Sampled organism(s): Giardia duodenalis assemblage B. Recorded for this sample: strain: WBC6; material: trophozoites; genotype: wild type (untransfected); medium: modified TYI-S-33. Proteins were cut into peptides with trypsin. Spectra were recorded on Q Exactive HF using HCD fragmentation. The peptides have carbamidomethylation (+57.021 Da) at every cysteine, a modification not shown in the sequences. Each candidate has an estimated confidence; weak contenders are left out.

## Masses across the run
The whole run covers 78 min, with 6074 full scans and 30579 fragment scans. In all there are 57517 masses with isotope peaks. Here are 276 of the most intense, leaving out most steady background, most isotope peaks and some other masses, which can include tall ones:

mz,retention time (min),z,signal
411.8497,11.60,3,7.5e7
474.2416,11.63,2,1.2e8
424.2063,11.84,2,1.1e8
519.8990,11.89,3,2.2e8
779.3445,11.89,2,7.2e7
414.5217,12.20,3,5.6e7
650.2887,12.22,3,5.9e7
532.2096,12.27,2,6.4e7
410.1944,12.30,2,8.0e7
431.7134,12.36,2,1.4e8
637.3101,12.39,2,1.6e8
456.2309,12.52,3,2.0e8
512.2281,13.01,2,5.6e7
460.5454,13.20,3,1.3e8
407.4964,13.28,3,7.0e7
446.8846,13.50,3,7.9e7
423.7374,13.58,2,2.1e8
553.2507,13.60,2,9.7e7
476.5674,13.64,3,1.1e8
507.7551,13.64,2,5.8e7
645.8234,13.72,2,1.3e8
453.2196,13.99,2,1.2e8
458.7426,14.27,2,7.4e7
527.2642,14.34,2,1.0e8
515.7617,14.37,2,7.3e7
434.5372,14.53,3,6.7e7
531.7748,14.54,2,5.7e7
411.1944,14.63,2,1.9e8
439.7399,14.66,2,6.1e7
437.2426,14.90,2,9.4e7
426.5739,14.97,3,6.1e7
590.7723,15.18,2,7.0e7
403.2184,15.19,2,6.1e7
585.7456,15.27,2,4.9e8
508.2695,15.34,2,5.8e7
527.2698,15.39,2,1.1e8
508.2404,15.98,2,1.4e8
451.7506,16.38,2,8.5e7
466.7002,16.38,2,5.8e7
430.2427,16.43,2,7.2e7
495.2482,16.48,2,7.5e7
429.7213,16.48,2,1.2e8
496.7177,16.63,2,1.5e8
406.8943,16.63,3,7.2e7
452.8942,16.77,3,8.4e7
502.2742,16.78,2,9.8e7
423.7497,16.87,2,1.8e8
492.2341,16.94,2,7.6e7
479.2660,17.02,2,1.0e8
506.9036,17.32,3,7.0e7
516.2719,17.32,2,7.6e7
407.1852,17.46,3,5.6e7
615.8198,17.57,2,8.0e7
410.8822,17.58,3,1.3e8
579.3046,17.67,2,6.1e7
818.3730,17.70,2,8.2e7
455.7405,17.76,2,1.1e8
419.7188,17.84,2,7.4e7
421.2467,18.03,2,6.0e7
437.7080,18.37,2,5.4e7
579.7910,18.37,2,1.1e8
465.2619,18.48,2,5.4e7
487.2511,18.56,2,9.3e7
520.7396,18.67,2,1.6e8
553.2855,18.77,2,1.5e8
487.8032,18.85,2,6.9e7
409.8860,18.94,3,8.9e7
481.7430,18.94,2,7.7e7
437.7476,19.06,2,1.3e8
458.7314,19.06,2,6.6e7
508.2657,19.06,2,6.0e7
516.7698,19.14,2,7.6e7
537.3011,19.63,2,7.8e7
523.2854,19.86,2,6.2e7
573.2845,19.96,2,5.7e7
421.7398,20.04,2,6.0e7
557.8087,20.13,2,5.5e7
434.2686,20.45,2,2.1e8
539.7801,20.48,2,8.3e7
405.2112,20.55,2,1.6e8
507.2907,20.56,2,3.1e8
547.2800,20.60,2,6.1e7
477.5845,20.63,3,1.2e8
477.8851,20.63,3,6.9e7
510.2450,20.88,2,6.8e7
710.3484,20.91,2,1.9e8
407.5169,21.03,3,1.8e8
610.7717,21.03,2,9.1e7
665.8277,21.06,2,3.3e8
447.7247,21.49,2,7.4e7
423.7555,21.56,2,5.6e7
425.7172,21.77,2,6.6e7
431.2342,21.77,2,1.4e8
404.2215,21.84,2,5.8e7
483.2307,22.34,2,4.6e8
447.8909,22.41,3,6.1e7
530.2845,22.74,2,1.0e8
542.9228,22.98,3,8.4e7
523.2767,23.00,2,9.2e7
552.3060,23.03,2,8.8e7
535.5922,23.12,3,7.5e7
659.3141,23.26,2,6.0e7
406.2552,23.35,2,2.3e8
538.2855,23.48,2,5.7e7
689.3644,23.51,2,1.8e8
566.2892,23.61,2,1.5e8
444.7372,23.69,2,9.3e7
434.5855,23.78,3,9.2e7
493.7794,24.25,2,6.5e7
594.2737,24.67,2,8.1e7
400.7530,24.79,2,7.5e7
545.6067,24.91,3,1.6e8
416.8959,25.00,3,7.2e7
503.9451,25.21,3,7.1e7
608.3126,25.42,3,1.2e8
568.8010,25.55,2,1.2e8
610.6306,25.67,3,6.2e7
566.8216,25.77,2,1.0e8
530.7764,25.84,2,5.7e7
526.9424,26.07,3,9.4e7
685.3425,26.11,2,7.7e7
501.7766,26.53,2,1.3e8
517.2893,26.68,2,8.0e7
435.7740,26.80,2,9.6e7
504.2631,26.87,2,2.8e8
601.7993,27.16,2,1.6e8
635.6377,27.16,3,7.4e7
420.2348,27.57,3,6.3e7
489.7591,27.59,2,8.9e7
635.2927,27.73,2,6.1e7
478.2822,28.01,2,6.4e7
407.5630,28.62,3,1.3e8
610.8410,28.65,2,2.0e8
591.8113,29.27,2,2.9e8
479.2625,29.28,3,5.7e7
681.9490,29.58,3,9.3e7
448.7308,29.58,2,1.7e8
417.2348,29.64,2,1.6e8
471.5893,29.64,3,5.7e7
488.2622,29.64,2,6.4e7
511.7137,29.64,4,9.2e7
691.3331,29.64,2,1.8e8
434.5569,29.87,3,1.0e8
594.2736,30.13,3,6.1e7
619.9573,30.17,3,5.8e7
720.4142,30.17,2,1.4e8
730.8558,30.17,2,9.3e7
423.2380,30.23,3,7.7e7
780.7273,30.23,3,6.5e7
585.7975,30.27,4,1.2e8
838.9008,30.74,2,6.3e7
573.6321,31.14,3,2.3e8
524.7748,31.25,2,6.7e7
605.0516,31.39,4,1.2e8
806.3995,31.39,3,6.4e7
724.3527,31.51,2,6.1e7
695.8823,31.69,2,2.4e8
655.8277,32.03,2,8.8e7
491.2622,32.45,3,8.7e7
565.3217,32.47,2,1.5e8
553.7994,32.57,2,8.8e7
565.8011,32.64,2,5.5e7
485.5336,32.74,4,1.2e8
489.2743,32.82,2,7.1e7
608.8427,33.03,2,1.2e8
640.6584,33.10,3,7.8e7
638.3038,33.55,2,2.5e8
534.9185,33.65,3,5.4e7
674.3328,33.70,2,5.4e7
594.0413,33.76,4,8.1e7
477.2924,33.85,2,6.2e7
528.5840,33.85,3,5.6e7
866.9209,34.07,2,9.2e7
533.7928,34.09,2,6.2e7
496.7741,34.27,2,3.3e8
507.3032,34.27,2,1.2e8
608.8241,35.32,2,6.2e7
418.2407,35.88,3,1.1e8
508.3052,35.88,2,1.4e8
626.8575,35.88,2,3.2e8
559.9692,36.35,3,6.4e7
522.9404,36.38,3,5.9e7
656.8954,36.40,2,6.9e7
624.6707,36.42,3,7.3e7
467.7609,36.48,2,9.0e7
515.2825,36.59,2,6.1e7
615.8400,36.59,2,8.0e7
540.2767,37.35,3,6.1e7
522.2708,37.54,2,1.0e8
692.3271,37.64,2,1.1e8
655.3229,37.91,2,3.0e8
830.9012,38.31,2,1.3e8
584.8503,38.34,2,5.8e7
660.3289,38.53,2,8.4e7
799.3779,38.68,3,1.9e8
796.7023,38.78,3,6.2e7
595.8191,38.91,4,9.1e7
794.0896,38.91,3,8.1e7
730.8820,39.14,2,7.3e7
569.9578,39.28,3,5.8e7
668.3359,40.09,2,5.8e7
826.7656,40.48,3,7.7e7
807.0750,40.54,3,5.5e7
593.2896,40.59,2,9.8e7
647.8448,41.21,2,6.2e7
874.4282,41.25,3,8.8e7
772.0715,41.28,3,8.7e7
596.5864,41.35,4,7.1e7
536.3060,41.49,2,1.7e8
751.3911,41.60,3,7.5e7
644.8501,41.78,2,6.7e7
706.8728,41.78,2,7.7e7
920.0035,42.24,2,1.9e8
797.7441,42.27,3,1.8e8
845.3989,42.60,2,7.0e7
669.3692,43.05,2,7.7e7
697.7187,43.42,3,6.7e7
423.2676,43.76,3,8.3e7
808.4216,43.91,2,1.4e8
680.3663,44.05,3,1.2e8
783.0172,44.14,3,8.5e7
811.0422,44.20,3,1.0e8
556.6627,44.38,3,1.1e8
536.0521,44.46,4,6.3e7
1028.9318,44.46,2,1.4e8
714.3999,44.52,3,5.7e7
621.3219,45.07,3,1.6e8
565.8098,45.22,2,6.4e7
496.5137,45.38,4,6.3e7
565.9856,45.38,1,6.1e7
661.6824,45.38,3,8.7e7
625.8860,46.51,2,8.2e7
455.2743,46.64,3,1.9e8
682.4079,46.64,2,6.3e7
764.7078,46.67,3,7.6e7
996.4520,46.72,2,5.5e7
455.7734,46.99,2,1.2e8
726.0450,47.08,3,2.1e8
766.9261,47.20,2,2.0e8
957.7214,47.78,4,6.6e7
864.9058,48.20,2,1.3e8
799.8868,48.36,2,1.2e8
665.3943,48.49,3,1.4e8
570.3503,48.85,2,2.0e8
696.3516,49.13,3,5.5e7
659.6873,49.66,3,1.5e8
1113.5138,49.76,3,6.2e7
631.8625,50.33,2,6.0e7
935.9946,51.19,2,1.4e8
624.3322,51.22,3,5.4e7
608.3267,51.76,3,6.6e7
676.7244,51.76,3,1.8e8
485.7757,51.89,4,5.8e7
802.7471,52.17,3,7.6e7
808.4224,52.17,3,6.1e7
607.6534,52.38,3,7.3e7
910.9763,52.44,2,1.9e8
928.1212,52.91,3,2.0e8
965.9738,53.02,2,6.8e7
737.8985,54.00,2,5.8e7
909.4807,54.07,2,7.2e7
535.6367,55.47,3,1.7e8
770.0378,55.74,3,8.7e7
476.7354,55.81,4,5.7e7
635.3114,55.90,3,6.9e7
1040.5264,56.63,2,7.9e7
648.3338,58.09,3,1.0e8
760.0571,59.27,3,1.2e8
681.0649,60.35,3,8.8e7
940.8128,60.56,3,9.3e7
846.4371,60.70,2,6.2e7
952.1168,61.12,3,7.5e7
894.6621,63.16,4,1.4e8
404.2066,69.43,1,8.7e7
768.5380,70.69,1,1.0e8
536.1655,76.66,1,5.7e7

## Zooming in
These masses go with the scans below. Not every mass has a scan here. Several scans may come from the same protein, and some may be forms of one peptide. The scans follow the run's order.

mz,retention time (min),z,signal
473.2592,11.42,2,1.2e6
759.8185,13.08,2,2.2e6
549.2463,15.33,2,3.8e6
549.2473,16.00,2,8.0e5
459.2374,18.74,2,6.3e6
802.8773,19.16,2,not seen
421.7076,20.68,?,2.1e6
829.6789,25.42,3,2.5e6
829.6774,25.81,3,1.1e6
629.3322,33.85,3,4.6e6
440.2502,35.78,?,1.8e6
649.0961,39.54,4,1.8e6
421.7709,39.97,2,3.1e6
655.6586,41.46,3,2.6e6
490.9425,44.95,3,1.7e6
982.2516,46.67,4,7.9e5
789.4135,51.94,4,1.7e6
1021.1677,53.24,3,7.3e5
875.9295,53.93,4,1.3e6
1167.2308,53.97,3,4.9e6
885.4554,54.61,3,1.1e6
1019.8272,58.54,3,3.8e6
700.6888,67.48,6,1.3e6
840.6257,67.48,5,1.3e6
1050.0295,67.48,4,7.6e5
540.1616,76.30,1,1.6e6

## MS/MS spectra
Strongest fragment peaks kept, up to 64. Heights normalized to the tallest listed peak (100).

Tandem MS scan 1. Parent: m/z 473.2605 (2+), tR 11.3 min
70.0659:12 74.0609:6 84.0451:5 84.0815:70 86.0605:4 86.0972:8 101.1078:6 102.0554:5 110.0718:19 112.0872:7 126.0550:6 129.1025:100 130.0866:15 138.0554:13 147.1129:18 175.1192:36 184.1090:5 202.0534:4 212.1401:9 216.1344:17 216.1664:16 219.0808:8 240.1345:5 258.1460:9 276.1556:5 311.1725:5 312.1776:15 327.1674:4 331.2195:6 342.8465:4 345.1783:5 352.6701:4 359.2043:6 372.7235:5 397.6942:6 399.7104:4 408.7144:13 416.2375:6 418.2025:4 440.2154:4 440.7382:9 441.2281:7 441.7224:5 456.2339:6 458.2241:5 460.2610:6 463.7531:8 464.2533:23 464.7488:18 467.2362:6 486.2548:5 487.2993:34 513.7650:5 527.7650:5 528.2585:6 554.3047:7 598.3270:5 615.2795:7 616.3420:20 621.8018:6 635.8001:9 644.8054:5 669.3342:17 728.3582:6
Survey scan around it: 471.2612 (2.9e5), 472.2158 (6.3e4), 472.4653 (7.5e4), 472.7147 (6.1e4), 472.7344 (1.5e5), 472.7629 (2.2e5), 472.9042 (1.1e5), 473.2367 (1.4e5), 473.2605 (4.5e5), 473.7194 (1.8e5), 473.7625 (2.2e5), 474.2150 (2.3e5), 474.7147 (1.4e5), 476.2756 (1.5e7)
Assignment: KLEDERR (99%)
Assigned peaks:
immonium E-H2O 84.0451
immonium K-NH3 84.0815
immonium L/I 86.0972
a1 101.1078
immonium E 102.0554
immonium R-NH3 112.0872
y1 175.1192
y2 331.2195
y5++ 352.6701
y3 460.2610
p-H2O++ 464.2533
p-NH3++ 464.7488
b4 486.2548

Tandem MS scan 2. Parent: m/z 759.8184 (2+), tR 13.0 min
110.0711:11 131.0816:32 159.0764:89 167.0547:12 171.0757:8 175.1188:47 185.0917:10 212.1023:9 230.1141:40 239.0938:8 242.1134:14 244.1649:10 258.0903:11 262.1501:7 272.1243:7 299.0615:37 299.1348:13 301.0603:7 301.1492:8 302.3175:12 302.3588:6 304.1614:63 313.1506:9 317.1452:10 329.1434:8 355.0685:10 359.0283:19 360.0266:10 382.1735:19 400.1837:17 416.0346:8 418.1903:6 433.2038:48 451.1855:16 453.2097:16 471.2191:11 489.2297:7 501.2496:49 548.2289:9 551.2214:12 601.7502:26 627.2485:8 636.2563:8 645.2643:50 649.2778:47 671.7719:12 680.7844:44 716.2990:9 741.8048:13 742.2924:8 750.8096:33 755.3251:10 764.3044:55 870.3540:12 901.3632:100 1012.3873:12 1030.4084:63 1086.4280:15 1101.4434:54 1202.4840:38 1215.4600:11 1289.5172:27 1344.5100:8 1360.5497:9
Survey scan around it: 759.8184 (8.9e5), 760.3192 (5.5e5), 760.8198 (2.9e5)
Assignment: SAASTAEHDTDEER (99%)
Assigned peaks:
immonium H 110.0711
a2 131.0816
b2 159.0764
y1 175.1188
b3-H2O 212.1023
b3 230.1141
b4-H2O 299.1348
y2 304.1614
b4 317.1452
b5-H2O 400.1837
b5 418.1903
y3 433.2038
y7++ 451.1855
b6-H2O 471.2191
b6 489.2297
y4 548.2289
y9++ 551.2214
y10++ 601.7502
y11-H2O++ 636.2563
y11++ 645.2643
y5 649.2778
y12-H2O++ 671.7719
y12++ 680.7844
y13++ 716.2990
p-H2O++ 750.8096
b8 755.3251
y6 764.3044
b9 870.3540
y7 901.3632
y8-H2O 1012.3873
y8 1030.4084
b11 1086.4280
y9 1101.4434
y10 1202.4840
b12 1215.4600
y11 1289.5172
b13 1344.5100
y12 1360.5497

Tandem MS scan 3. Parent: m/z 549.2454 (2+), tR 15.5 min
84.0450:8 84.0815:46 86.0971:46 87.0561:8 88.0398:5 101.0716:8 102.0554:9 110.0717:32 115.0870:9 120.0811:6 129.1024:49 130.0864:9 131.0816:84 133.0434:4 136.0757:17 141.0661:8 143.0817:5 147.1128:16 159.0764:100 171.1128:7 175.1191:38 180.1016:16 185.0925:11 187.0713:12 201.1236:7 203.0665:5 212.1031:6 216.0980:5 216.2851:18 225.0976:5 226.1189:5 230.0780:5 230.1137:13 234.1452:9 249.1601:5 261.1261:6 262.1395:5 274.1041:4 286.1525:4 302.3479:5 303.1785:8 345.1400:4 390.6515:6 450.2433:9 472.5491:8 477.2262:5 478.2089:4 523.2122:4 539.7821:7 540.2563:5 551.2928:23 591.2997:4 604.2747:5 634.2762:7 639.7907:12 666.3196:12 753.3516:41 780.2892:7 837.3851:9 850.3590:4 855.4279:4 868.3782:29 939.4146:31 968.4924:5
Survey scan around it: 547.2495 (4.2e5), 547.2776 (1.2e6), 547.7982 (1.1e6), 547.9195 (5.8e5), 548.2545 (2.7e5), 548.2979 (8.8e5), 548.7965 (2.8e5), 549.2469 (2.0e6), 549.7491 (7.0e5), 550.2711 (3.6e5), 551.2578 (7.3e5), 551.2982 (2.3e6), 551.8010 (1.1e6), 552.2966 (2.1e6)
Assignment: SAADSDTFQR (99%)
Assigned peaks:
immonium Q-NH3 84.0450
immonium D 88.0398
immonium Q 101.0716
internal AA-CO 115.0870
immonium F 120.0811
a2 131.0816
b2-H2O 141.0661
internal AA 143.0817
b2 159.0764
y1 175.1191
internal AD 187.0713
internal DS 203.0665
b3-H2O 212.1031
b3 230.1137
internal ADS 274.1041
y2-NH3 286.1525
y2 303.1785
b4 345.1400
y3 450.2433
y4 551.2928
y5 666.3196
y6 753.3516
y7 868.3782
y8 939.4146

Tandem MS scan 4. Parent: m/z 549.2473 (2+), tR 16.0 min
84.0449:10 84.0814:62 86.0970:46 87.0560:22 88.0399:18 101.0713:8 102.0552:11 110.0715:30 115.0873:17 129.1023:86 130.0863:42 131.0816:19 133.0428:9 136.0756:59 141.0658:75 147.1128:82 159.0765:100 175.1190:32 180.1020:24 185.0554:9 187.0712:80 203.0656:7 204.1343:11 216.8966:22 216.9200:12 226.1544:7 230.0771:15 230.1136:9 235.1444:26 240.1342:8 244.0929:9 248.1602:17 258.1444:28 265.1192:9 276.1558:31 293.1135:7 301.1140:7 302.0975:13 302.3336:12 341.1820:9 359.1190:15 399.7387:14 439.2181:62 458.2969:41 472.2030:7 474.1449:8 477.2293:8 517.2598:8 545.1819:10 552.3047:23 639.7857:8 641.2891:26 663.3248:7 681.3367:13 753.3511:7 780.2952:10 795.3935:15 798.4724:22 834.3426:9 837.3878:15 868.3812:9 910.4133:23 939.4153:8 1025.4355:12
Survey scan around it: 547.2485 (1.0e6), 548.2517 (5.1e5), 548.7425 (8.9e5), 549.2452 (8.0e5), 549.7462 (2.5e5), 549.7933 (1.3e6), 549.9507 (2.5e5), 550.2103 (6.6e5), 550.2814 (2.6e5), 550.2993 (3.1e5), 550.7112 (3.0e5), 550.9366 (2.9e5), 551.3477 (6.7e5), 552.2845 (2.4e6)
Assignment: ADDNEIYEK picked at isotope +1 (90%)
Assigned peaks:
immonium E-H2O 84.0449
immonium K-NH3 84.0814
immonium L/I 86.0970
immonium N 87.0560
immonium D 88.0399
immonium E 102.0552
y1-H2O 129.1023
y1-NH3 130.0863
immonium Y 136.0756
y1 147.1128
a2 159.0765
b2 187.0712
internal DN 230.0771
internal NE 244.0929
y2-H2O 258.1444
internal YE-CO 265.1192
y2 276.1558
internal YE 293.1135
b3 302.0975
y5++ 341.1820
internal DNE 359.1190
y3 439.2181
internal DNEI 472.2030
internal DDNE 474.1449
b5 545.1819
y4 552.3047
y5-H2O 663.3248
y5 681.3367
y6 795.3935
y7 910.4133
y8 1025.4355
Probably co-isolated: DANPKDPLTK/2 at m/z 549.79, with y2 248.1602, b3 301.1140, y4 458.2969, b6 641.2891, y7 798.4724

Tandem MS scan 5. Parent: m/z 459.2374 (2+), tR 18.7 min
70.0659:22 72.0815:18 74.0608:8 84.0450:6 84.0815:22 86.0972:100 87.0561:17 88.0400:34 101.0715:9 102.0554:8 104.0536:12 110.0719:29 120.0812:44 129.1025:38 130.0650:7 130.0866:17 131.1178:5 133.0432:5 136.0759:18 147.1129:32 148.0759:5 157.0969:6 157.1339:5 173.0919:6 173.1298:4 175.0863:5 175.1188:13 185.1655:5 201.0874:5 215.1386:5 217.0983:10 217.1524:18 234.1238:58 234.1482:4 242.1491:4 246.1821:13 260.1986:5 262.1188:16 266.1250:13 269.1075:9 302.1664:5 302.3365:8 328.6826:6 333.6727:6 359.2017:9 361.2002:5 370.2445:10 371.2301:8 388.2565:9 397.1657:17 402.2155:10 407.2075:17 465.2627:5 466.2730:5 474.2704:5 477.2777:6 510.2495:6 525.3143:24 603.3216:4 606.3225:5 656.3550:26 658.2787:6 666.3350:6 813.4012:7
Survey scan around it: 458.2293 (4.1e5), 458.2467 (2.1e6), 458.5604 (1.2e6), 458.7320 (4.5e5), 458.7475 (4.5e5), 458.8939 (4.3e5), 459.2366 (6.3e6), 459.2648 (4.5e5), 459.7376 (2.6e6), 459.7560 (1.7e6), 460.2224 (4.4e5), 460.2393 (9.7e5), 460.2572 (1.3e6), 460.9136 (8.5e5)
Assignment: NFMHQIK (99%)
Assigned peaks:
immonium Q-NH3 84.0450
immonium K-NH3 84.0815
immonium L/I 86.0972
a1 87.0561
immonium Q 101.0715
immonium M 104.0536
immonium H 110.0719
immonium F 120.0812
y1-H2O 129.1025
y1-NH3 130.0866
y1 147.1129
a2 234.1238
internal QI 242.1491
y2 260.1986
b2 262.1188
internal HQ 266.1250
internal MH 269.1075
y5++ 328.6826
y3-H2O 370.2445
y3-NH3 371.2301
y3 388.2565
internal MHQ 397.1657
y6++ 402.2155
internal MHQI 510.2495
y4 525.3143
y5 656.3550
b5 658.2787

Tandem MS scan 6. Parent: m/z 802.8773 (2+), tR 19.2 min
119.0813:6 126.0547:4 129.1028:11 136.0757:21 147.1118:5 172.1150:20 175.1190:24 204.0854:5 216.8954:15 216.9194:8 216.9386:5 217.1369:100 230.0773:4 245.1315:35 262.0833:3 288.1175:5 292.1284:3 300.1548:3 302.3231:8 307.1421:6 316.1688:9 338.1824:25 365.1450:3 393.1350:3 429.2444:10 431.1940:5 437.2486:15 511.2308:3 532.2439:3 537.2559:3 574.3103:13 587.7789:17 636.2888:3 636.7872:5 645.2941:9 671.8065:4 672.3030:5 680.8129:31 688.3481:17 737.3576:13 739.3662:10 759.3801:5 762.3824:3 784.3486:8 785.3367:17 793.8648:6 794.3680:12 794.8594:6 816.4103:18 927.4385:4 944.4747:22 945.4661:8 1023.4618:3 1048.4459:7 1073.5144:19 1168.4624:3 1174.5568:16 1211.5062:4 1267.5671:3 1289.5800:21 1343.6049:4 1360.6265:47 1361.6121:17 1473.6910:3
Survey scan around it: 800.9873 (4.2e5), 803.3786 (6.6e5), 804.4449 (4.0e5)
Assignment: MIADTEQQNHVYR (99%)
Assigned peaks:
immonium Y 136.0757
y1 175.1190
a2 217.1369
b2 245.1315
internal ADT 288.1175
internal IAD 300.1548
b3 316.1688
y2 338.1824
b4 431.1940
y3 437.2486
b5 532.2439
y8++ 537.2559
y4 574.3103
y9++ 587.7789
y10-H2O++ 636.2888
y10-NH3++ 636.7872
y10++ 645.2941
y11-H2O++ 671.8065
y11-NH3++ 672.3030
y11++ 680.8129
y5 688.3481
y12++ 737.3576
p-H2O++ 793.8648
p-NH3++ 794.3680
y6 816.4103
y7-NH3 927.4385
y7 944.4747
y8 1073.5144
y9 1174.5568
b11 1267.5671
y10 1289.5800
y11-NH3 1343.6049
y11 1360.6265
y12 1473.6910

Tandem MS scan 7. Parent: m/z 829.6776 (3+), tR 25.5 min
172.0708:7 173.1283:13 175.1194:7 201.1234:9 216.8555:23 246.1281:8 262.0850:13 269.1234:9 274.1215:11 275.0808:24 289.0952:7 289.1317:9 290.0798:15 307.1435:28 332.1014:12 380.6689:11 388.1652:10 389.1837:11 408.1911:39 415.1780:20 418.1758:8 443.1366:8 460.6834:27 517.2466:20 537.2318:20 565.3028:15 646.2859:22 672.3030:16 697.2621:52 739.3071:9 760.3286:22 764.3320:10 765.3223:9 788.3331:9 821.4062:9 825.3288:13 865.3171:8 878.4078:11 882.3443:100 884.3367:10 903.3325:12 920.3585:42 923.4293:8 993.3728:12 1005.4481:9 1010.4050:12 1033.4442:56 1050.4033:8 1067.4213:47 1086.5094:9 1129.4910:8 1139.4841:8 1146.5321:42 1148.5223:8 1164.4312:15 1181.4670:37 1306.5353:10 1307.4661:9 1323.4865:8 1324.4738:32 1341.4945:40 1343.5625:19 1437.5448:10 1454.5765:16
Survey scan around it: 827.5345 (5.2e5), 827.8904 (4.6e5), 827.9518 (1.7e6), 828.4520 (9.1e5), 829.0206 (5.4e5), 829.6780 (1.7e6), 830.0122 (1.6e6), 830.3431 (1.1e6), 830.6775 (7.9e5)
Assignment: KCEVENCLLCNGQGQCETCK (99%)
Assigned peaks:
internal NG 172.0708
internal CL-CO 246.1281
internal TC 262.0850
y4++ 269.1234
internal CL 274.1215
internal NC 275.0808
internal QC 289.0952
b2 289.1317
internal CE 290.0798
y2 307.1435
internal CNG 332.1014
b6++ 380.6689
internal NCL 388.1652
y3 408.1911
b3 418.1758
b7++ 460.6834
b4 517.2466
y4 537.2318
b5 646.2859
y5 697.2621
b12++ 739.3071
b6 760.3286
y6 825.3288
y7-NH3 865.3171
y7 882.3443
b7-NH3 903.3325
b7 920.3585
y8-NH3 993.3728
a8 1005.4481
y8 1010.4050
b8 1033.4442
y9-NH3 1050.4033
y9 1067.4213
b9-NH3 1129.4910
b9 1146.5321
y10-NH3 1164.4312
y10 1181.4670
y11-H2O 1323.4865
y11-NH3 1324.4738
y11 1341.4945
y12-NH3 1437.5448
y12 1454.5765

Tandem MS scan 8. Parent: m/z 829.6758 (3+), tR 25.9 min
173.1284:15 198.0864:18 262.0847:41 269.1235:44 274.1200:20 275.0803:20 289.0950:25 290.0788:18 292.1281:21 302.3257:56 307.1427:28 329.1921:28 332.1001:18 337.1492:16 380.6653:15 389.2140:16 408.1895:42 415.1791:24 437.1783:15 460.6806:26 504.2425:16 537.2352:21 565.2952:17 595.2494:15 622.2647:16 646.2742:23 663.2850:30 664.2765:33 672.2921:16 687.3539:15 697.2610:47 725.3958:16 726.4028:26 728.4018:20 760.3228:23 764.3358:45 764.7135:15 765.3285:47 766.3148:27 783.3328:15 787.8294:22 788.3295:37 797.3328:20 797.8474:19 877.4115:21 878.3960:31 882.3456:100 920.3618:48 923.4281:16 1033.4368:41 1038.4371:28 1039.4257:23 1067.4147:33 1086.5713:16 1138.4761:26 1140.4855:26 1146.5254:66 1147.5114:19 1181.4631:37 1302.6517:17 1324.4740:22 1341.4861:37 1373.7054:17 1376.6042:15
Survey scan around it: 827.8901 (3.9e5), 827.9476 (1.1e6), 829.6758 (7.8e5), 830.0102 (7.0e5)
Same precursor as scan 7 and at about the same time. Shared peaks include scan 7's y3, y4, y4++, y5, y7, y9, y10 and y11.
Assignment: KCEVENCLLCNGQGQCETCK (99%)
Assigned peaks:
y4++ 269.1235
y2 307.1427
internal CNG 332.1001
b6++ 380.6653
y3 408.1895
b7++ 460.6806
y4 537.2352
b5 646.2742
y5 697.2610
b6 760.3228
y7 882.3456
b7 920.3618
b8 1033.4368
y9 1067.4147
b9 1146.5254
y10 1181.4631
y11-NH3 1324.4740
y11 1341.4861

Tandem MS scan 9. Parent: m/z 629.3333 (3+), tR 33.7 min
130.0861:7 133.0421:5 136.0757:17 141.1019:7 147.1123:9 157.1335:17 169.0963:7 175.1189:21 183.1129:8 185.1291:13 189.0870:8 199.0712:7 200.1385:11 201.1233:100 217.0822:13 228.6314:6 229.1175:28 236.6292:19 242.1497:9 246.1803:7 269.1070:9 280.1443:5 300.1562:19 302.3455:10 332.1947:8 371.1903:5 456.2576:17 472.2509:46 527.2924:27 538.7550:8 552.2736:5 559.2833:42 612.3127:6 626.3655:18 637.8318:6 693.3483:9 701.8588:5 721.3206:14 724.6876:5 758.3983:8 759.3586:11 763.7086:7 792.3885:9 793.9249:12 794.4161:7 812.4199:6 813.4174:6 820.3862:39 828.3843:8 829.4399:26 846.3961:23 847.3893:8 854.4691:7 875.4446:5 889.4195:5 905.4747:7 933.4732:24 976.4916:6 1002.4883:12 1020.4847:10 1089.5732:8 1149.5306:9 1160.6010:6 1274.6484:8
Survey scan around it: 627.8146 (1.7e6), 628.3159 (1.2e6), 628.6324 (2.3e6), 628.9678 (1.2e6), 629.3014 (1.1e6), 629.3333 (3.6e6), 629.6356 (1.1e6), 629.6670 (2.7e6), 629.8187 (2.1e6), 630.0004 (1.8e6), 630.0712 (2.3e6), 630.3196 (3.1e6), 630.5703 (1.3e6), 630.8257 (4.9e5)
Assignment: DIAALQNAIDDKDKEVK (99%)
Assigned peaks:
y1-NH3 130.0861
y1 147.1123
a2 201.1233
b2 229.1175
y2 246.1803
b3 300.1562
b4 371.1903
y11++ 637.8318
y12-NH3++ 693.3483
y12++ 701.8588
y13++ 758.3983
y14++ 793.9249
y15++ 829.4399
y8 976.4916
y9 1089.5732
y10 1160.6010
y11 1274.6484

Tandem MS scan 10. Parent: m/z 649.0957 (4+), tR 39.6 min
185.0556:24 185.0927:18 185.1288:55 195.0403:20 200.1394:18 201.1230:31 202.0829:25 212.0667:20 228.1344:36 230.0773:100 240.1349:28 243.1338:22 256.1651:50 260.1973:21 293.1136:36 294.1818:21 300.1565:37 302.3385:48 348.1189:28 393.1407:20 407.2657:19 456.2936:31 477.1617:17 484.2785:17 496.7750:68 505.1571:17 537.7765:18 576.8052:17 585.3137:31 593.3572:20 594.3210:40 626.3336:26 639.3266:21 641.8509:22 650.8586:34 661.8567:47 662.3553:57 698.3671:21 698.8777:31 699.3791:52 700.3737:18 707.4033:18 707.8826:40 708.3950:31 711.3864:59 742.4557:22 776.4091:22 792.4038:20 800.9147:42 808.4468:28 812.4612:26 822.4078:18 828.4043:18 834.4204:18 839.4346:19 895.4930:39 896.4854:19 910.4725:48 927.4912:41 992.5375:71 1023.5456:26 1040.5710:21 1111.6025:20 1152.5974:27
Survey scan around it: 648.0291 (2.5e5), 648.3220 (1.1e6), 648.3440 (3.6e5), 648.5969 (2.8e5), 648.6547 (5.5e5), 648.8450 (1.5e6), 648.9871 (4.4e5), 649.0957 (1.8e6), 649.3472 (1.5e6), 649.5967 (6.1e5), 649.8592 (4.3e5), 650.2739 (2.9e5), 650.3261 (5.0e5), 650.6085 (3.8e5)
Assignment: EKVVHWHGTLLNADPSTNSVLFK picked at isotope +1 (99%)
Assigned peaks:
b2-H2O 240.1349
y2 294.1818
y3 407.2657
y9++ 496.7750
b9++ 537.7765
b10-H2O++ 585.3137
y5 593.3572
b10++ 594.3210
b11-H2O++ 641.8509
b11++ 650.8586
b12-H2O++ 698.8777
b12-NH3++ 699.3791
y6 707.4033
b12++ 707.8826
b14-NH3++ 792.4038
b14++ 800.9147
y7 808.4468
y8 895.4930
y9 992.5375

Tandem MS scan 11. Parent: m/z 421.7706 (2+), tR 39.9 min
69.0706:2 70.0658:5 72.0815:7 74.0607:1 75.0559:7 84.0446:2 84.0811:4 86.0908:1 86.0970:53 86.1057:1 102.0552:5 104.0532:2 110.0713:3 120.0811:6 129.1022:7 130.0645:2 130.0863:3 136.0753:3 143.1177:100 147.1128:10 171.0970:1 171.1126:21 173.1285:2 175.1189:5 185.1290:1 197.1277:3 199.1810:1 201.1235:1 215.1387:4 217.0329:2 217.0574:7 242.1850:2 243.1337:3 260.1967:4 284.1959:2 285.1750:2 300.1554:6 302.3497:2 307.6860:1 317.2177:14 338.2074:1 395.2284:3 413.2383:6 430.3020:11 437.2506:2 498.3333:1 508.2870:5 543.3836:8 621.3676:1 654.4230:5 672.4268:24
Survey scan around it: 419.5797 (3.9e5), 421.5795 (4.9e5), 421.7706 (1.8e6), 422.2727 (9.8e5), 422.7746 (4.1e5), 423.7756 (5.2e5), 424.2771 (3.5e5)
Assignment: GIEILGLK (99%)
Assigned peaks:
immonium E-H2O 84.0446
immonium K-NH3 84.0811
immonium L/I 86.0970
immonium E 102.0552
y1-H2O 129.1022
y1-NH3 130.0863
a2 143.1177
y1 147.1128
b2 171.1126
internal IE-CO 215.1387
y2-H2O 242.1850
internal IE 243.1337
y2 260.1967
internal ILG 284.1959
b3 300.1554
y3 317.2177
b4-H2O 395.2284
b4 413.2383
y4 430.3020
y5 543.3836
y6-H2O 654.4230
y6 672.4268

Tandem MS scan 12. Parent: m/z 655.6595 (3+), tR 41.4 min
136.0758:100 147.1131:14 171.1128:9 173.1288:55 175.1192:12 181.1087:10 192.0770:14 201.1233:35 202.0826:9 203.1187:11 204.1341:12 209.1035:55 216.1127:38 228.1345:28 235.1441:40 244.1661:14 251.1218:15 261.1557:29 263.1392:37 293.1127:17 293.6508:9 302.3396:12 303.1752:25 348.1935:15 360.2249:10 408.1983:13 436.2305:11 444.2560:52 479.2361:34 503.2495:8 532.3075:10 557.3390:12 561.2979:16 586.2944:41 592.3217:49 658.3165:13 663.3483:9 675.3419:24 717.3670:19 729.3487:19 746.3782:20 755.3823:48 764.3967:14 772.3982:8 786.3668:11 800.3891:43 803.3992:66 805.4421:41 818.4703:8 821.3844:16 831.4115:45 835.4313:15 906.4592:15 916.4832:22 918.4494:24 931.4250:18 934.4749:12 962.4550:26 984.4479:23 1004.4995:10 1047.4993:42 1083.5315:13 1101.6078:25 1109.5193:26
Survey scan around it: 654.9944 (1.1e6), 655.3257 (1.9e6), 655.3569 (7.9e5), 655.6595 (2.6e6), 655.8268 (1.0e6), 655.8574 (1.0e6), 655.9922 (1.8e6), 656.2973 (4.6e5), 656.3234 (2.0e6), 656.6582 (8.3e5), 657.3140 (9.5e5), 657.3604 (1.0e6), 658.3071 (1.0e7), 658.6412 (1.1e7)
Assignment: SRLDADAAMQAATMAAAATK (90%)
Assigned peaks:
y1 147.1131
b5-H2O++ 263.1392
y6 532.3075
b6 658.3165
y7 663.3483
b7 729.3487
y8-H2O 746.3782
y8 764.3967
a8 772.3982
b8 800.3891
y9 835.4313
y10 906.4592
b9 931.4250

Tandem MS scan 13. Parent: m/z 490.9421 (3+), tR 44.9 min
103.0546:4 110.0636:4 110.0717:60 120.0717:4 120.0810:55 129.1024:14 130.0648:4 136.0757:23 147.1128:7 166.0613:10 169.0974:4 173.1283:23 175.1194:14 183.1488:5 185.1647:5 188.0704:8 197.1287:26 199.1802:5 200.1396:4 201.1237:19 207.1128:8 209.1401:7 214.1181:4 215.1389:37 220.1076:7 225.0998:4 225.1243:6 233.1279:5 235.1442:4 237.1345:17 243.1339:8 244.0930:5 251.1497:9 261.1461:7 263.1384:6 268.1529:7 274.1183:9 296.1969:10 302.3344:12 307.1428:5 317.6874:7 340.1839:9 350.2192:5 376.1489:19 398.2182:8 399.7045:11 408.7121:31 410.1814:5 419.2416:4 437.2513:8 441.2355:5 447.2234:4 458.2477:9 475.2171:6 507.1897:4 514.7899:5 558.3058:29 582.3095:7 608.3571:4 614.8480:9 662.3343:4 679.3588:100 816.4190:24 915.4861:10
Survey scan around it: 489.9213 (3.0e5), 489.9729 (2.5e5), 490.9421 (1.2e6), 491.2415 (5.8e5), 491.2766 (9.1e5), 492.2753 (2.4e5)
Assignment: ELLSIVHPYMLR (99%)
Assigned peaks:
immonium H 110.0717
immonium Y 136.0757
internal LS-CO 173.1283
y1 175.1194
internal LS 201.1237
internal VH-CO 209.1401
a2 215.1389
b2-H2O 225.1243
internal VH 237.1345
b2 243.1339
y5++ 340.1839
internal IVH 350.2192
y6++ 408.7121
y3 419.2416
internal SIVH 437.2513
y7++ 458.2477
y8++ 514.7899
y9++ 558.3058
y4 582.3095
y10++ 614.8480
y5-NH3 662.3343
y5 679.3588
y6 816.4190
y7 915.4861

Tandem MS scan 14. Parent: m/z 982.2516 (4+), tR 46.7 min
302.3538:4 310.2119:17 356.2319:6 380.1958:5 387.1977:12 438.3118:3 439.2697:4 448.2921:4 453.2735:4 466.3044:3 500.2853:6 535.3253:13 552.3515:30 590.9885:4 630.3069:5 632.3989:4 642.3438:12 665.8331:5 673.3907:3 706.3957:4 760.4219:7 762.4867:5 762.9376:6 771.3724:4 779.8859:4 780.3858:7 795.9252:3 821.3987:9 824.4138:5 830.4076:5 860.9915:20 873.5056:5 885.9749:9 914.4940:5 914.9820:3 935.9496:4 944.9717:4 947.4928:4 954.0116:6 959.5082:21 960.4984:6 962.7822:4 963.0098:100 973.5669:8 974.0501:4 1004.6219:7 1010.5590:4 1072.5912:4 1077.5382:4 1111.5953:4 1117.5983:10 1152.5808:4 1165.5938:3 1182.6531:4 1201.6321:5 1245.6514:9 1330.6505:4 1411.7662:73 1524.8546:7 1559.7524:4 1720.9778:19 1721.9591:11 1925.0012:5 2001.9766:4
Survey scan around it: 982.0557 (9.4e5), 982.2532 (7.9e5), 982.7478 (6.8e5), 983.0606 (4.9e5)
Assignment: ASAPSYSLSGRPENAAIDTIPGPGAYSIATHLSGPASTLK (90%)
Assigned peaks:
internal PGPGA 380.1958
y18+++ 590.9885
y20+++ 642.3438
y7 673.3907
y8 760.4219
b16-H2O++ 771.3724
b16++ 780.3858
y9 873.5056
y18++ 885.9749
y19++ 914.4940
b19-H2O++ 935.9496
b19++ 944.9717
y20-H2O++ 954.0116
y20++ 963.0098
y10 1010.5590
b11 1077.5382
y11 1111.5953
y12 1182.6531
b16 1559.7524
y20 1925.0012
b20 2001.9766
Probably co-isolated: NKPVLPIEIPDDSTALIK/2 at m/z 982.05, with b4 439.2697, b5 552.3515, y6 632.3989, b7 762.4867, y9 959.5082, b9 1004.6219, y10 1072.5912, y11 1201.6321, y13 1411.7662, y14 1524.8546, y16 1720.9778

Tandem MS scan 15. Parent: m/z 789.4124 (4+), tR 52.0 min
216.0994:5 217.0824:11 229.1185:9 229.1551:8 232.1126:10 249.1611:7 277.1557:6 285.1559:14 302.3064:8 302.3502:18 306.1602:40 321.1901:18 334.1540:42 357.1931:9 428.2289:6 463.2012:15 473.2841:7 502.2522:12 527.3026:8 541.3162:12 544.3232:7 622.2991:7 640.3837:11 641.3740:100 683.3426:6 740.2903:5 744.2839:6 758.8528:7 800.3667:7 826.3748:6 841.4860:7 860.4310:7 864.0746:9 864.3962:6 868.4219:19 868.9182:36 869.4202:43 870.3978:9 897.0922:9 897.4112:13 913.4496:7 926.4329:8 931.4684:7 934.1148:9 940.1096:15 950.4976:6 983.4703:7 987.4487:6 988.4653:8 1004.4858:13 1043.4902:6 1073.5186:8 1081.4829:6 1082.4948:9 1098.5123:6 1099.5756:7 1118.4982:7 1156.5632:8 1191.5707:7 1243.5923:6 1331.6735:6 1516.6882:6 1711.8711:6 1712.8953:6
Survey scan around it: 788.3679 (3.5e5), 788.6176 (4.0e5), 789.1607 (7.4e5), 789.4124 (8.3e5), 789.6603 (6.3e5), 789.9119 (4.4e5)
Assignment: SEGAEEGRLNIQTNVIKDVEESIPANLAR picked at isotope +2 (90%)
Assigned peaks:
b2 217.0824
y6++ 321.1901
y4 473.2841
y5 544.3232
y6 641.3740
y8 841.4860
y10 1099.5756
b11 1156.5632
b22-NH3++ 1191.5707
b25-H2O++ 1331.6735
b16 1711.8711

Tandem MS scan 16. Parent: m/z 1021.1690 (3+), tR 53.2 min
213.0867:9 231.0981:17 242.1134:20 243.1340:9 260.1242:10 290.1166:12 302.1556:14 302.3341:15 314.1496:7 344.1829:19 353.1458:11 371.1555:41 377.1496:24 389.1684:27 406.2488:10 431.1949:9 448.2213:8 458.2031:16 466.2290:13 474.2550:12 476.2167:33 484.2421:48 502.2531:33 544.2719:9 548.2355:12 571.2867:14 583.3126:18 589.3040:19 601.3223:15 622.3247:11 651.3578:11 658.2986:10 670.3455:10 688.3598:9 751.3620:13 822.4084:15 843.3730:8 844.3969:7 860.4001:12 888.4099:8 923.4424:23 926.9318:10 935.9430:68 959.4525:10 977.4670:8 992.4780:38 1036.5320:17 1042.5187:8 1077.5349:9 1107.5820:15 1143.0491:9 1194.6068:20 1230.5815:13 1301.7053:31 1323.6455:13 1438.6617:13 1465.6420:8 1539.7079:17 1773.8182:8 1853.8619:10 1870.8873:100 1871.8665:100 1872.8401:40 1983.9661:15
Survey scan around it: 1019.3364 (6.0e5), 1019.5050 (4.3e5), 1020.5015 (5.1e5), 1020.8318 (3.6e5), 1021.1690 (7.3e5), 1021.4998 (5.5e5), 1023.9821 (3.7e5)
Assignment: SATELVSSMAVLPSFTDESALTAETDMKK picked at isotope +2 (99%)
Assigned peaks:
internal TE-H2O 213.0867
internal TE 231.0981
b3-H2O 242.1134
internal EL 243.1340
b3 260.1242
internal SMA 290.1166
internal MAV 302.1556
internal TEL 344.1829
b4-H2O 371.1555
internal SSMA 377.1496
b4 389.1684
y3 406.2488
a5 474.2550
internal TDMK 476.2167
b5-H2O 484.2421
b5 502.2531
internal PSFTD 548.2355
b6-H2O 583.3126
b6 601.3223
y5 622.3247
b7-H2O 670.3455
b7 688.3598
y6 751.3620
y7 822.4084
b9-H2O 888.4099
y8 923.4424
y17-H2O++ 926.9318
y17++ 935.9430
b10-H2O 959.4525
b10 977.4670
y18++ 992.4780
y9 1036.5320
y20++ 1077.5349
y10 1107.5820
y21++ 1143.0491
y11 1194.6068
y12 1323.6455
y13 1438.6617
y14 1539.7079
y16 1773.8182
y17-NH3 1853.8619
y17 1870.8873
y18 1983.9661

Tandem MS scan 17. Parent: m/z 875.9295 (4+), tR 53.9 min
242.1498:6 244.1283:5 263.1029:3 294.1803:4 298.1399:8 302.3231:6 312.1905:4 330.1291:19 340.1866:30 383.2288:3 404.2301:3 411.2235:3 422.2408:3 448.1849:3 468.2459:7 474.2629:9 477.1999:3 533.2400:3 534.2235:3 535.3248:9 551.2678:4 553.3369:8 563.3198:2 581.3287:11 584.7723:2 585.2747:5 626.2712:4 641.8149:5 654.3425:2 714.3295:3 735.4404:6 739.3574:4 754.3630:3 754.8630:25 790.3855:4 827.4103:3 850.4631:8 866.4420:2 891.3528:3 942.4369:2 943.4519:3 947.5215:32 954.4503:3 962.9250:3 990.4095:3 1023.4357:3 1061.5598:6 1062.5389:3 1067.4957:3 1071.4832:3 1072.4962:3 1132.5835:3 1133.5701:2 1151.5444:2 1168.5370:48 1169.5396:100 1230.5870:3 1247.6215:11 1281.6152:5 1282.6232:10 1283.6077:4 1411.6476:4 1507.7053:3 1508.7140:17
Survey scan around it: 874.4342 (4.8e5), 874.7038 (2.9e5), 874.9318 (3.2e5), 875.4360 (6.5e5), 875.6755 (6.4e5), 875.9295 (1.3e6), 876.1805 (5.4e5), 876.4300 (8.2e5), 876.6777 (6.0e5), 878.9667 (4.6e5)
Assignment: DVDFGQDGGVLNGSMHVPVNTIDANPDTVLQFK picked at isotope +1 (75%); or DVDFGQDGGVLN(deam)GSMHVPVNTIDANPDTVLQFK (10%)
The extra dalton could be deamidation or an isotope peak.
Assigned peaks for the first candidate:
y2 294.1803
b3 330.1291
y3-H2O 404.2301
y3 422.2408
internal DFGQ 448.1849
y8++ 474.2629
b4 477.1999
b5 534.2235
y4 535.3248
internal PDTVLQ 654.3425
y6 735.4404
y7 850.4631
b9 891.3528
y8 947.5215
b19-NH3++ 954.4503
b10 990.4095
y9 1061.5598
y10 1132.5835
y21-NH3++ 1133.5701
y11-NH3 1230.5870
y11 1247.6215

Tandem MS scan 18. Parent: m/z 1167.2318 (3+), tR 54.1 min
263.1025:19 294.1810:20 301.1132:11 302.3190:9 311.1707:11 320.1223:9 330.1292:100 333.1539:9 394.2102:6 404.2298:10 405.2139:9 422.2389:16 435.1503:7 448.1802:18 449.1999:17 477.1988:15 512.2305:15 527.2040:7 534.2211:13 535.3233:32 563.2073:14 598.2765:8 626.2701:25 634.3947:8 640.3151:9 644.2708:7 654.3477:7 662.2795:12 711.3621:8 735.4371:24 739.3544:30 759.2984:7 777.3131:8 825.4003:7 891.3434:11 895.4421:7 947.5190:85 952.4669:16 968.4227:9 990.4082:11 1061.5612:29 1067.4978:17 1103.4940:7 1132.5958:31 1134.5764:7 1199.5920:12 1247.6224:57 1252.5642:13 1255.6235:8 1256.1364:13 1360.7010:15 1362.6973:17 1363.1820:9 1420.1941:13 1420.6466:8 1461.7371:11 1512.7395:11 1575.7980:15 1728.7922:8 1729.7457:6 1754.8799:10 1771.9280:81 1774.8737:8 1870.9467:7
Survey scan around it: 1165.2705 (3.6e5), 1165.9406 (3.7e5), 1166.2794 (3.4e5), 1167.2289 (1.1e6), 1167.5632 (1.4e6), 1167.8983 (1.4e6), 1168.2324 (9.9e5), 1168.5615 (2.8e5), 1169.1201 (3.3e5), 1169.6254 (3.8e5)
Assignment: DVDFGQDGGVLNGSMHVPVNTIDANPDTVLQFK (99%)
Assigned peaks:
internal DF 263.1025
y2 294.1810
internal GQD 301.1132
internal PVN 311.1707
internal DFG 320.1223
b3 330.1292
internal FGQ 333.1539
y3-H2O 404.2298
y3-NH3 405.2139
y3 422.2389
internal DFGQ 448.1802
a4 449.1999
b4 477.1988
b5 534.2211
y4 535.3233
y5 634.3947
b6-H2O 644.2708
internal PDTVLQ 654.3477
b6 662.2795
y6 735.4371
b7-H2O 759.2984
b7 777.3131
b9 891.3434
y8 947.5190
b10 990.4082
y9 1061.5612
b11 1103.4940
y10 1132.5958
y11 1247.6224
y23++ 1255.6235
y12 1360.7010
y13 1461.7371
y14 1575.7980
b17 1728.7922
y16-NH3 1754.8799
y16 1771.9280

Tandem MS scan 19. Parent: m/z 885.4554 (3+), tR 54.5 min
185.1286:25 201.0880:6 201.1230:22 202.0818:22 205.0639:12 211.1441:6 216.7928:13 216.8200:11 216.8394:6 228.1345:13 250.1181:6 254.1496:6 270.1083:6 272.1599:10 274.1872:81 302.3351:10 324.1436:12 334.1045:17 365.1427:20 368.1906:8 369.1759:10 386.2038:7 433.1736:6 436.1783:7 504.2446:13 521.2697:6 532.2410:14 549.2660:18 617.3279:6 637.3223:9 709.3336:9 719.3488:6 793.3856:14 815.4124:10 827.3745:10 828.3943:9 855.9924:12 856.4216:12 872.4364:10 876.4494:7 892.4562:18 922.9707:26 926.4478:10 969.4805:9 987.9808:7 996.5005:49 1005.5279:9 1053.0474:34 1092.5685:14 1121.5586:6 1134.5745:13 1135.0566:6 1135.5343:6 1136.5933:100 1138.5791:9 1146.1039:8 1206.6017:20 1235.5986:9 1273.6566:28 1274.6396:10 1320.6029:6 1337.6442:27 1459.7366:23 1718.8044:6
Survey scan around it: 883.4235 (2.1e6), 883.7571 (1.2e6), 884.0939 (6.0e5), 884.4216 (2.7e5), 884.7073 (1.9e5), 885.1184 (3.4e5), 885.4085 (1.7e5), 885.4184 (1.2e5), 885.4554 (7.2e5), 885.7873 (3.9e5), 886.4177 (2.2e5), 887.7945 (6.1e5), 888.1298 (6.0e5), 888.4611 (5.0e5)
Assignment: ALSNYLFTNGIWHPIVTSSYDVR picked at isotope +1 (99%)
Assigned peaks:
b2 185.1286
internal LS 201.1230
internal SN 202.0818
internal PI 211.1441
b3-H2O 254.1496
b3 272.1599
y2 274.1872
internal WH 324.1436
internal SNY 365.1427
b4-H2O 368.1906
b4-NH3 369.1759
b4 386.2038
a5 521.2697
b5-NH3 532.2410
b5 549.2660
y11++ 637.3223
y14++ 815.4124
y7 827.3745
y15++ 872.4364
b8-H2O 892.4562
y16++ 922.9707
y8 926.4478
y17-NH3++ 987.9808
y17++ 996.5005
y18++ 1053.0474
y19++ 1134.5745
y10 1136.5933
y11 1273.6566
y12 1459.7366

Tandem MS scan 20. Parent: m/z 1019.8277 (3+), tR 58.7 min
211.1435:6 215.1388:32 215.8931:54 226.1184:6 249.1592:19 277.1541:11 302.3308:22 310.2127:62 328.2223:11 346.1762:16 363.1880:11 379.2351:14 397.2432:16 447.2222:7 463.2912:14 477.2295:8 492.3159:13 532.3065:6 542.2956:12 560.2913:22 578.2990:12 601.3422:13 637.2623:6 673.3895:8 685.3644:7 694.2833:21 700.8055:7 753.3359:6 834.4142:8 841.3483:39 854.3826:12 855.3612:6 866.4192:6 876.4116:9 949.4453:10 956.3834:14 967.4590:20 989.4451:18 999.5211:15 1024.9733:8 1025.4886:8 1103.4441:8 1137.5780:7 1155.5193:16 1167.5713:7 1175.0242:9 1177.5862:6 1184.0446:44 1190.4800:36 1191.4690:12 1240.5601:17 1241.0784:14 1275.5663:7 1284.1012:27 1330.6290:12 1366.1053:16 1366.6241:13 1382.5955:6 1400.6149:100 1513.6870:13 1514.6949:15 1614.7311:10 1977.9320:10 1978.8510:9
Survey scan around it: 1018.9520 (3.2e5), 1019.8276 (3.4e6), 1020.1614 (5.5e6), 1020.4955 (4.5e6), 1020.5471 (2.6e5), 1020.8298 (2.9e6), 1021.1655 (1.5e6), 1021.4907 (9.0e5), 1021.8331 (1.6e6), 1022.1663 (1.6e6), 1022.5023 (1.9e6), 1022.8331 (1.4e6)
Assignment: LTLYSLGGGFAPEHTLPISFDFGCNTDK (99%)
Assigned peaks:
internal LP 211.1435
b2 215.1388
internal LY-CO 249.1592
internal LY 277.1541
b3-H2O 310.2127
b3 328.2223
y3 363.1880
y4 477.2295
y5 637.2623
b6-H2O 673.3895
y6 694.2833
y12++ 700.8055
y7 841.3483
y15++ 876.4116
y8 956.3834
y17++ 989.4451
y18++ 1024.9733
y9 1103.4441
y21++ 1155.5193
y22-H2O++ 1175.0242
y22++ 1184.0446
y10 1190.4800
y23++ 1240.5601
y24-NH3++ 1275.5663
y24++ 1284.1012
y12-H2O 1382.5955
y12 1400.6149
y13 1513.6870
y13 isotope 1514.6949
y14 1614.7311
y17 1977.9320

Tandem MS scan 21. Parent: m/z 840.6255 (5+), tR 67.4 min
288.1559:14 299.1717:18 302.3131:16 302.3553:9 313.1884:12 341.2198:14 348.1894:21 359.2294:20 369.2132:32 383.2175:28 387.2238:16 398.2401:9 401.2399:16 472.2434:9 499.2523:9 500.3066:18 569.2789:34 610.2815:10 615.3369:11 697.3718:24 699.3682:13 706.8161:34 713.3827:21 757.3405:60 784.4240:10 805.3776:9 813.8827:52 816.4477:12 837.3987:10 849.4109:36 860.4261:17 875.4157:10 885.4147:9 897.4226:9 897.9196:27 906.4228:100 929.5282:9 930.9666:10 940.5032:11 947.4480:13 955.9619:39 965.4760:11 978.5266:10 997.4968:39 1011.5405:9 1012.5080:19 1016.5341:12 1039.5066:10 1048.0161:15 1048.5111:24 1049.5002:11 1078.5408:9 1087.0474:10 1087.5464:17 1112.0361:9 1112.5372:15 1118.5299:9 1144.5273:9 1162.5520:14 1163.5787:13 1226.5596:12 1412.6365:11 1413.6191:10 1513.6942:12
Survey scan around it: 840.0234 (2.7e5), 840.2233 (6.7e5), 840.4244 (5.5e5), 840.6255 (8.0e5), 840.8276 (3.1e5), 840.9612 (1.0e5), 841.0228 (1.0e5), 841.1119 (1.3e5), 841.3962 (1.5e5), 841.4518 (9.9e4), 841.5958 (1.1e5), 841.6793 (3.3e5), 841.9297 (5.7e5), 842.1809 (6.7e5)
Assignment: VSSILDFDDGLVQKVDELQALVNALTGENDHYKGEHAR picked at isotope +3 (98%)
Assigned peaks:
internal SSI 288.1559
internal NAL 299.1717
internal LQA 313.1884
internal LVQ 341.2198
a4 359.2294
b4-H2O 369.2132
y3 383.2175
b4 387.2238
internal GLVQ 398.2401
internal SSIL 401.2399
internal KVDE 472.2434
y8++ 499.2523
b5 500.3066
y5 569.2789
b6 615.3369
y6 697.3718
y12++ 706.8161
y13++ 757.3405
y14-NH3++ 805.3776
y14++ 813.8827
y15++ 849.4109
y7 860.4261
y16-H2O++ 897.4226
y16-NH3++ 897.9196
y16++ 906.4228
b17++ 930.9666
y17-NH3++ 947.4480
y17++ 955.9619
y8 997.4968
y18++ 1012.5080
y19-NH3++ 1039.5066
y19++ 1048.0161
y19++ isotope 1048.5111
b20-NH3++ 1078.5408
b20++ 1087.0474
b20++ isotope 1087.5464
y20++ 1112.0361
y9 1112.5372
b11 1162.5520
y10 1226.5596
y12 1412.6365
y13 1513.6942

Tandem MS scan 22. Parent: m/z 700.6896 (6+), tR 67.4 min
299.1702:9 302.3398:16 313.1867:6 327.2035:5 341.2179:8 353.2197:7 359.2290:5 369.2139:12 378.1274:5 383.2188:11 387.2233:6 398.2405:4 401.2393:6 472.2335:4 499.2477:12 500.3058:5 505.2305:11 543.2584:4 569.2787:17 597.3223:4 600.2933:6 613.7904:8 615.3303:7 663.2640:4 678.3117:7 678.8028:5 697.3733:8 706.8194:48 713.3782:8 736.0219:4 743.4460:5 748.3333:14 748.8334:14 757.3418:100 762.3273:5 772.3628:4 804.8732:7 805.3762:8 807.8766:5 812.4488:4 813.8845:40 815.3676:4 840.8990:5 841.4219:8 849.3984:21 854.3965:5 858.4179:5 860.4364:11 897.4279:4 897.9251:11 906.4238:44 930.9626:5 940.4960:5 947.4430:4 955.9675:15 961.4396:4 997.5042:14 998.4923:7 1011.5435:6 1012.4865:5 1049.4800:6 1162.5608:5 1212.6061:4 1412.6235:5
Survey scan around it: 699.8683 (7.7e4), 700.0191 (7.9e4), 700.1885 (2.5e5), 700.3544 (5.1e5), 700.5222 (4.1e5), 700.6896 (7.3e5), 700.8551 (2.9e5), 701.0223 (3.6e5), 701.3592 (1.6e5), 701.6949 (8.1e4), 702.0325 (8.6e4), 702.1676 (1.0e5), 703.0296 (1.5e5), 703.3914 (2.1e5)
Assignment: VSSILDFDDGLVQKVDELQALVNALTGENDHYKGEHAR picked at isotope +3 (98%)
Assigned peaks:
internal NAL 299.1702
internal LQA 313.1867
internal LVN 327.2035
internal LVQ 341.2179
a4 359.2290
b4-H2O 369.2139
internal DFD 378.1274
y3 383.2188
b4 387.2233
internal GLVQ 398.2405
internal SSIL 401.2393
y8++ 499.2477
b5 500.3058
y13+++ 505.2305
y5 569.2787
b6-H2O 597.3223
y10++ 613.7904
b6 615.3303
y11++ 678.3117
y6 697.3733
y12++ 706.8194
y13-H2O++ 748.3333
y13-NH3++ 748.8334
y13++ 757.3418
y14-H2O++ 804.8732
y14-NH3++ 805.3762
y14++ 813.8845
y15-NH3++ 840.8990
y15++ 849.3984
y7 860.4364
y16-H2O++ 897.4279
y16-H2O++ isotope 897.9251
y16++ 906.4238
b17++ 930.9626
y17-NH3++ 947.4430
y17++ 955.9675
y8 997.5042
y18++ 1012.4865
b10 1049.4800
b11 1162.5608
y12 1412.6235

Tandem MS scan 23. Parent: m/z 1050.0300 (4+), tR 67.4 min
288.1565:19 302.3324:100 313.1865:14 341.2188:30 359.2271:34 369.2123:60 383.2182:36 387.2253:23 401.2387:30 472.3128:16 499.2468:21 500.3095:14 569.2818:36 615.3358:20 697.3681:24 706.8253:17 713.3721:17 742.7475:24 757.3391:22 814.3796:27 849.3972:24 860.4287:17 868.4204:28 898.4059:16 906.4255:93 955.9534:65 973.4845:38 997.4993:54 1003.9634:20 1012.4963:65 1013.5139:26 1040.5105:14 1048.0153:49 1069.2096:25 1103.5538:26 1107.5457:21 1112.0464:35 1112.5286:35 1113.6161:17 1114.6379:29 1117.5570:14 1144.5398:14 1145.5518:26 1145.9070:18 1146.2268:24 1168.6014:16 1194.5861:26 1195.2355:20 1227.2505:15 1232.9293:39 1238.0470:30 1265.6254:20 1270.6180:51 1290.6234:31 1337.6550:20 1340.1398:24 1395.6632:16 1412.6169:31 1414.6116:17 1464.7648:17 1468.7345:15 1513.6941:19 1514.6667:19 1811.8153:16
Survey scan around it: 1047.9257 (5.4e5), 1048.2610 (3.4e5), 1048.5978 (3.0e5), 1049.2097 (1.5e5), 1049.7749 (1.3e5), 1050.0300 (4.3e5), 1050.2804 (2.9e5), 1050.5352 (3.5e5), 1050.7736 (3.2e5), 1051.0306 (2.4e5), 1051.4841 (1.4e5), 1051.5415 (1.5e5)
Assignment: VSSILDFDDGLVQKVDELQALVNALTGENDHYKGEHAR picked at isotope +1 (98%)
Assigned peaks:
internal SSI 288.1565
internal LQA 313.1865
internal LVQ 341.2188
a4 359.2271
b4-H2O 369.2123
y3 383.2182
b4 387.2253
internal SSIL 401.2387
a5 472.3128
y8++ 499.2468
b5 500.3095
y5 569.2818
b6 615.3358
y6 697.3681
y12++ 706.8253
y13++ 757.3391
y15++ 849.3972
y7 860.4287
y16++ 906.4255
y17++ 955.9534
y8 997.4993
y18++ 1012.4963
y19++ 1048.0153
y20-NH3++ 1103.5538
y20++ 1112.0464
y9 1112.5286
b11-H2O 1144.5398
y31+++ 1145.5518
y21++ 1168.6014
y32+++ 1194.5861
y33+++ 1232.9293
y34+++ 1270.6180
y23++ 1290.6234
y24++ 1340.1398
y12 1412.6169
y13 1513.6941
y16 1811.8153

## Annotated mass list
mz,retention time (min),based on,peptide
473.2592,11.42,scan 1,KLEDERR
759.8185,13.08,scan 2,SAASTAEHDTDEER
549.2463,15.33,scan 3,SAADSDTFQR
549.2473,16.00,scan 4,ADDNEIYEK picked at isotope +1
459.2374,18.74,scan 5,NFMHQIK
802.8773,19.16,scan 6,MIADTEQQNHVYR
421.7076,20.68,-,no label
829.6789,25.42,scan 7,KCEVENCLLCNGQGQCETCK
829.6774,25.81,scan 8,KCEVENCLLCNGQGQCETCK
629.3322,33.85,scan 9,DIAALQNAIDDKDKEVK
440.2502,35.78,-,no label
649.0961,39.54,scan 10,EKVVHWHGTLLNADPSTNSVLFK picked at isotope +1
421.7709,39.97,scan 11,GIEILGLK
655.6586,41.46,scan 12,SRLDADAAMQAATMAAAATK
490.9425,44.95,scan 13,ELLSIVHPYMLR
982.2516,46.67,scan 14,ASAPSYSLSGRPENAAIDTIPGPGAYSIATHLSGPASTLK
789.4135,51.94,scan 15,SEGAEEGRLNIQTNVIKDVEESIPANLAR picked at isotope +2
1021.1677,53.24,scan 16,SATELVSSMAVLPSFTDESALTAETDMKK picked at isotope +2
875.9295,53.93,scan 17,DVDFGQDGGVLNGSMHVPVNTIDANPDTVLQFK picked at isotope +1 (uncertain)
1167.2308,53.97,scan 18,DVDFGQDGGVLNGSMHVPVNTIDANPDTVLQFK
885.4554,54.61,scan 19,ALSNYLFTNGIWHPIVTSSYDVR picked at isotope +1
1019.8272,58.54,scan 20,LTLYSLGGGFAPEHTLPISFDFGCNTDK
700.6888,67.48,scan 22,VSSILDFDDGLVQKVDELQALVNALTGENDHYKGEHAR picked at isotope +3
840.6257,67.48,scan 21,VSSILDFDDGLVQKVDELQALVNALTGENDHYKGEHAR picked at isotope +3
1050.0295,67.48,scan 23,VSSILDFDDGLVQKVDELQALVNALTGENDHYKGEHAR picked at isotope +1
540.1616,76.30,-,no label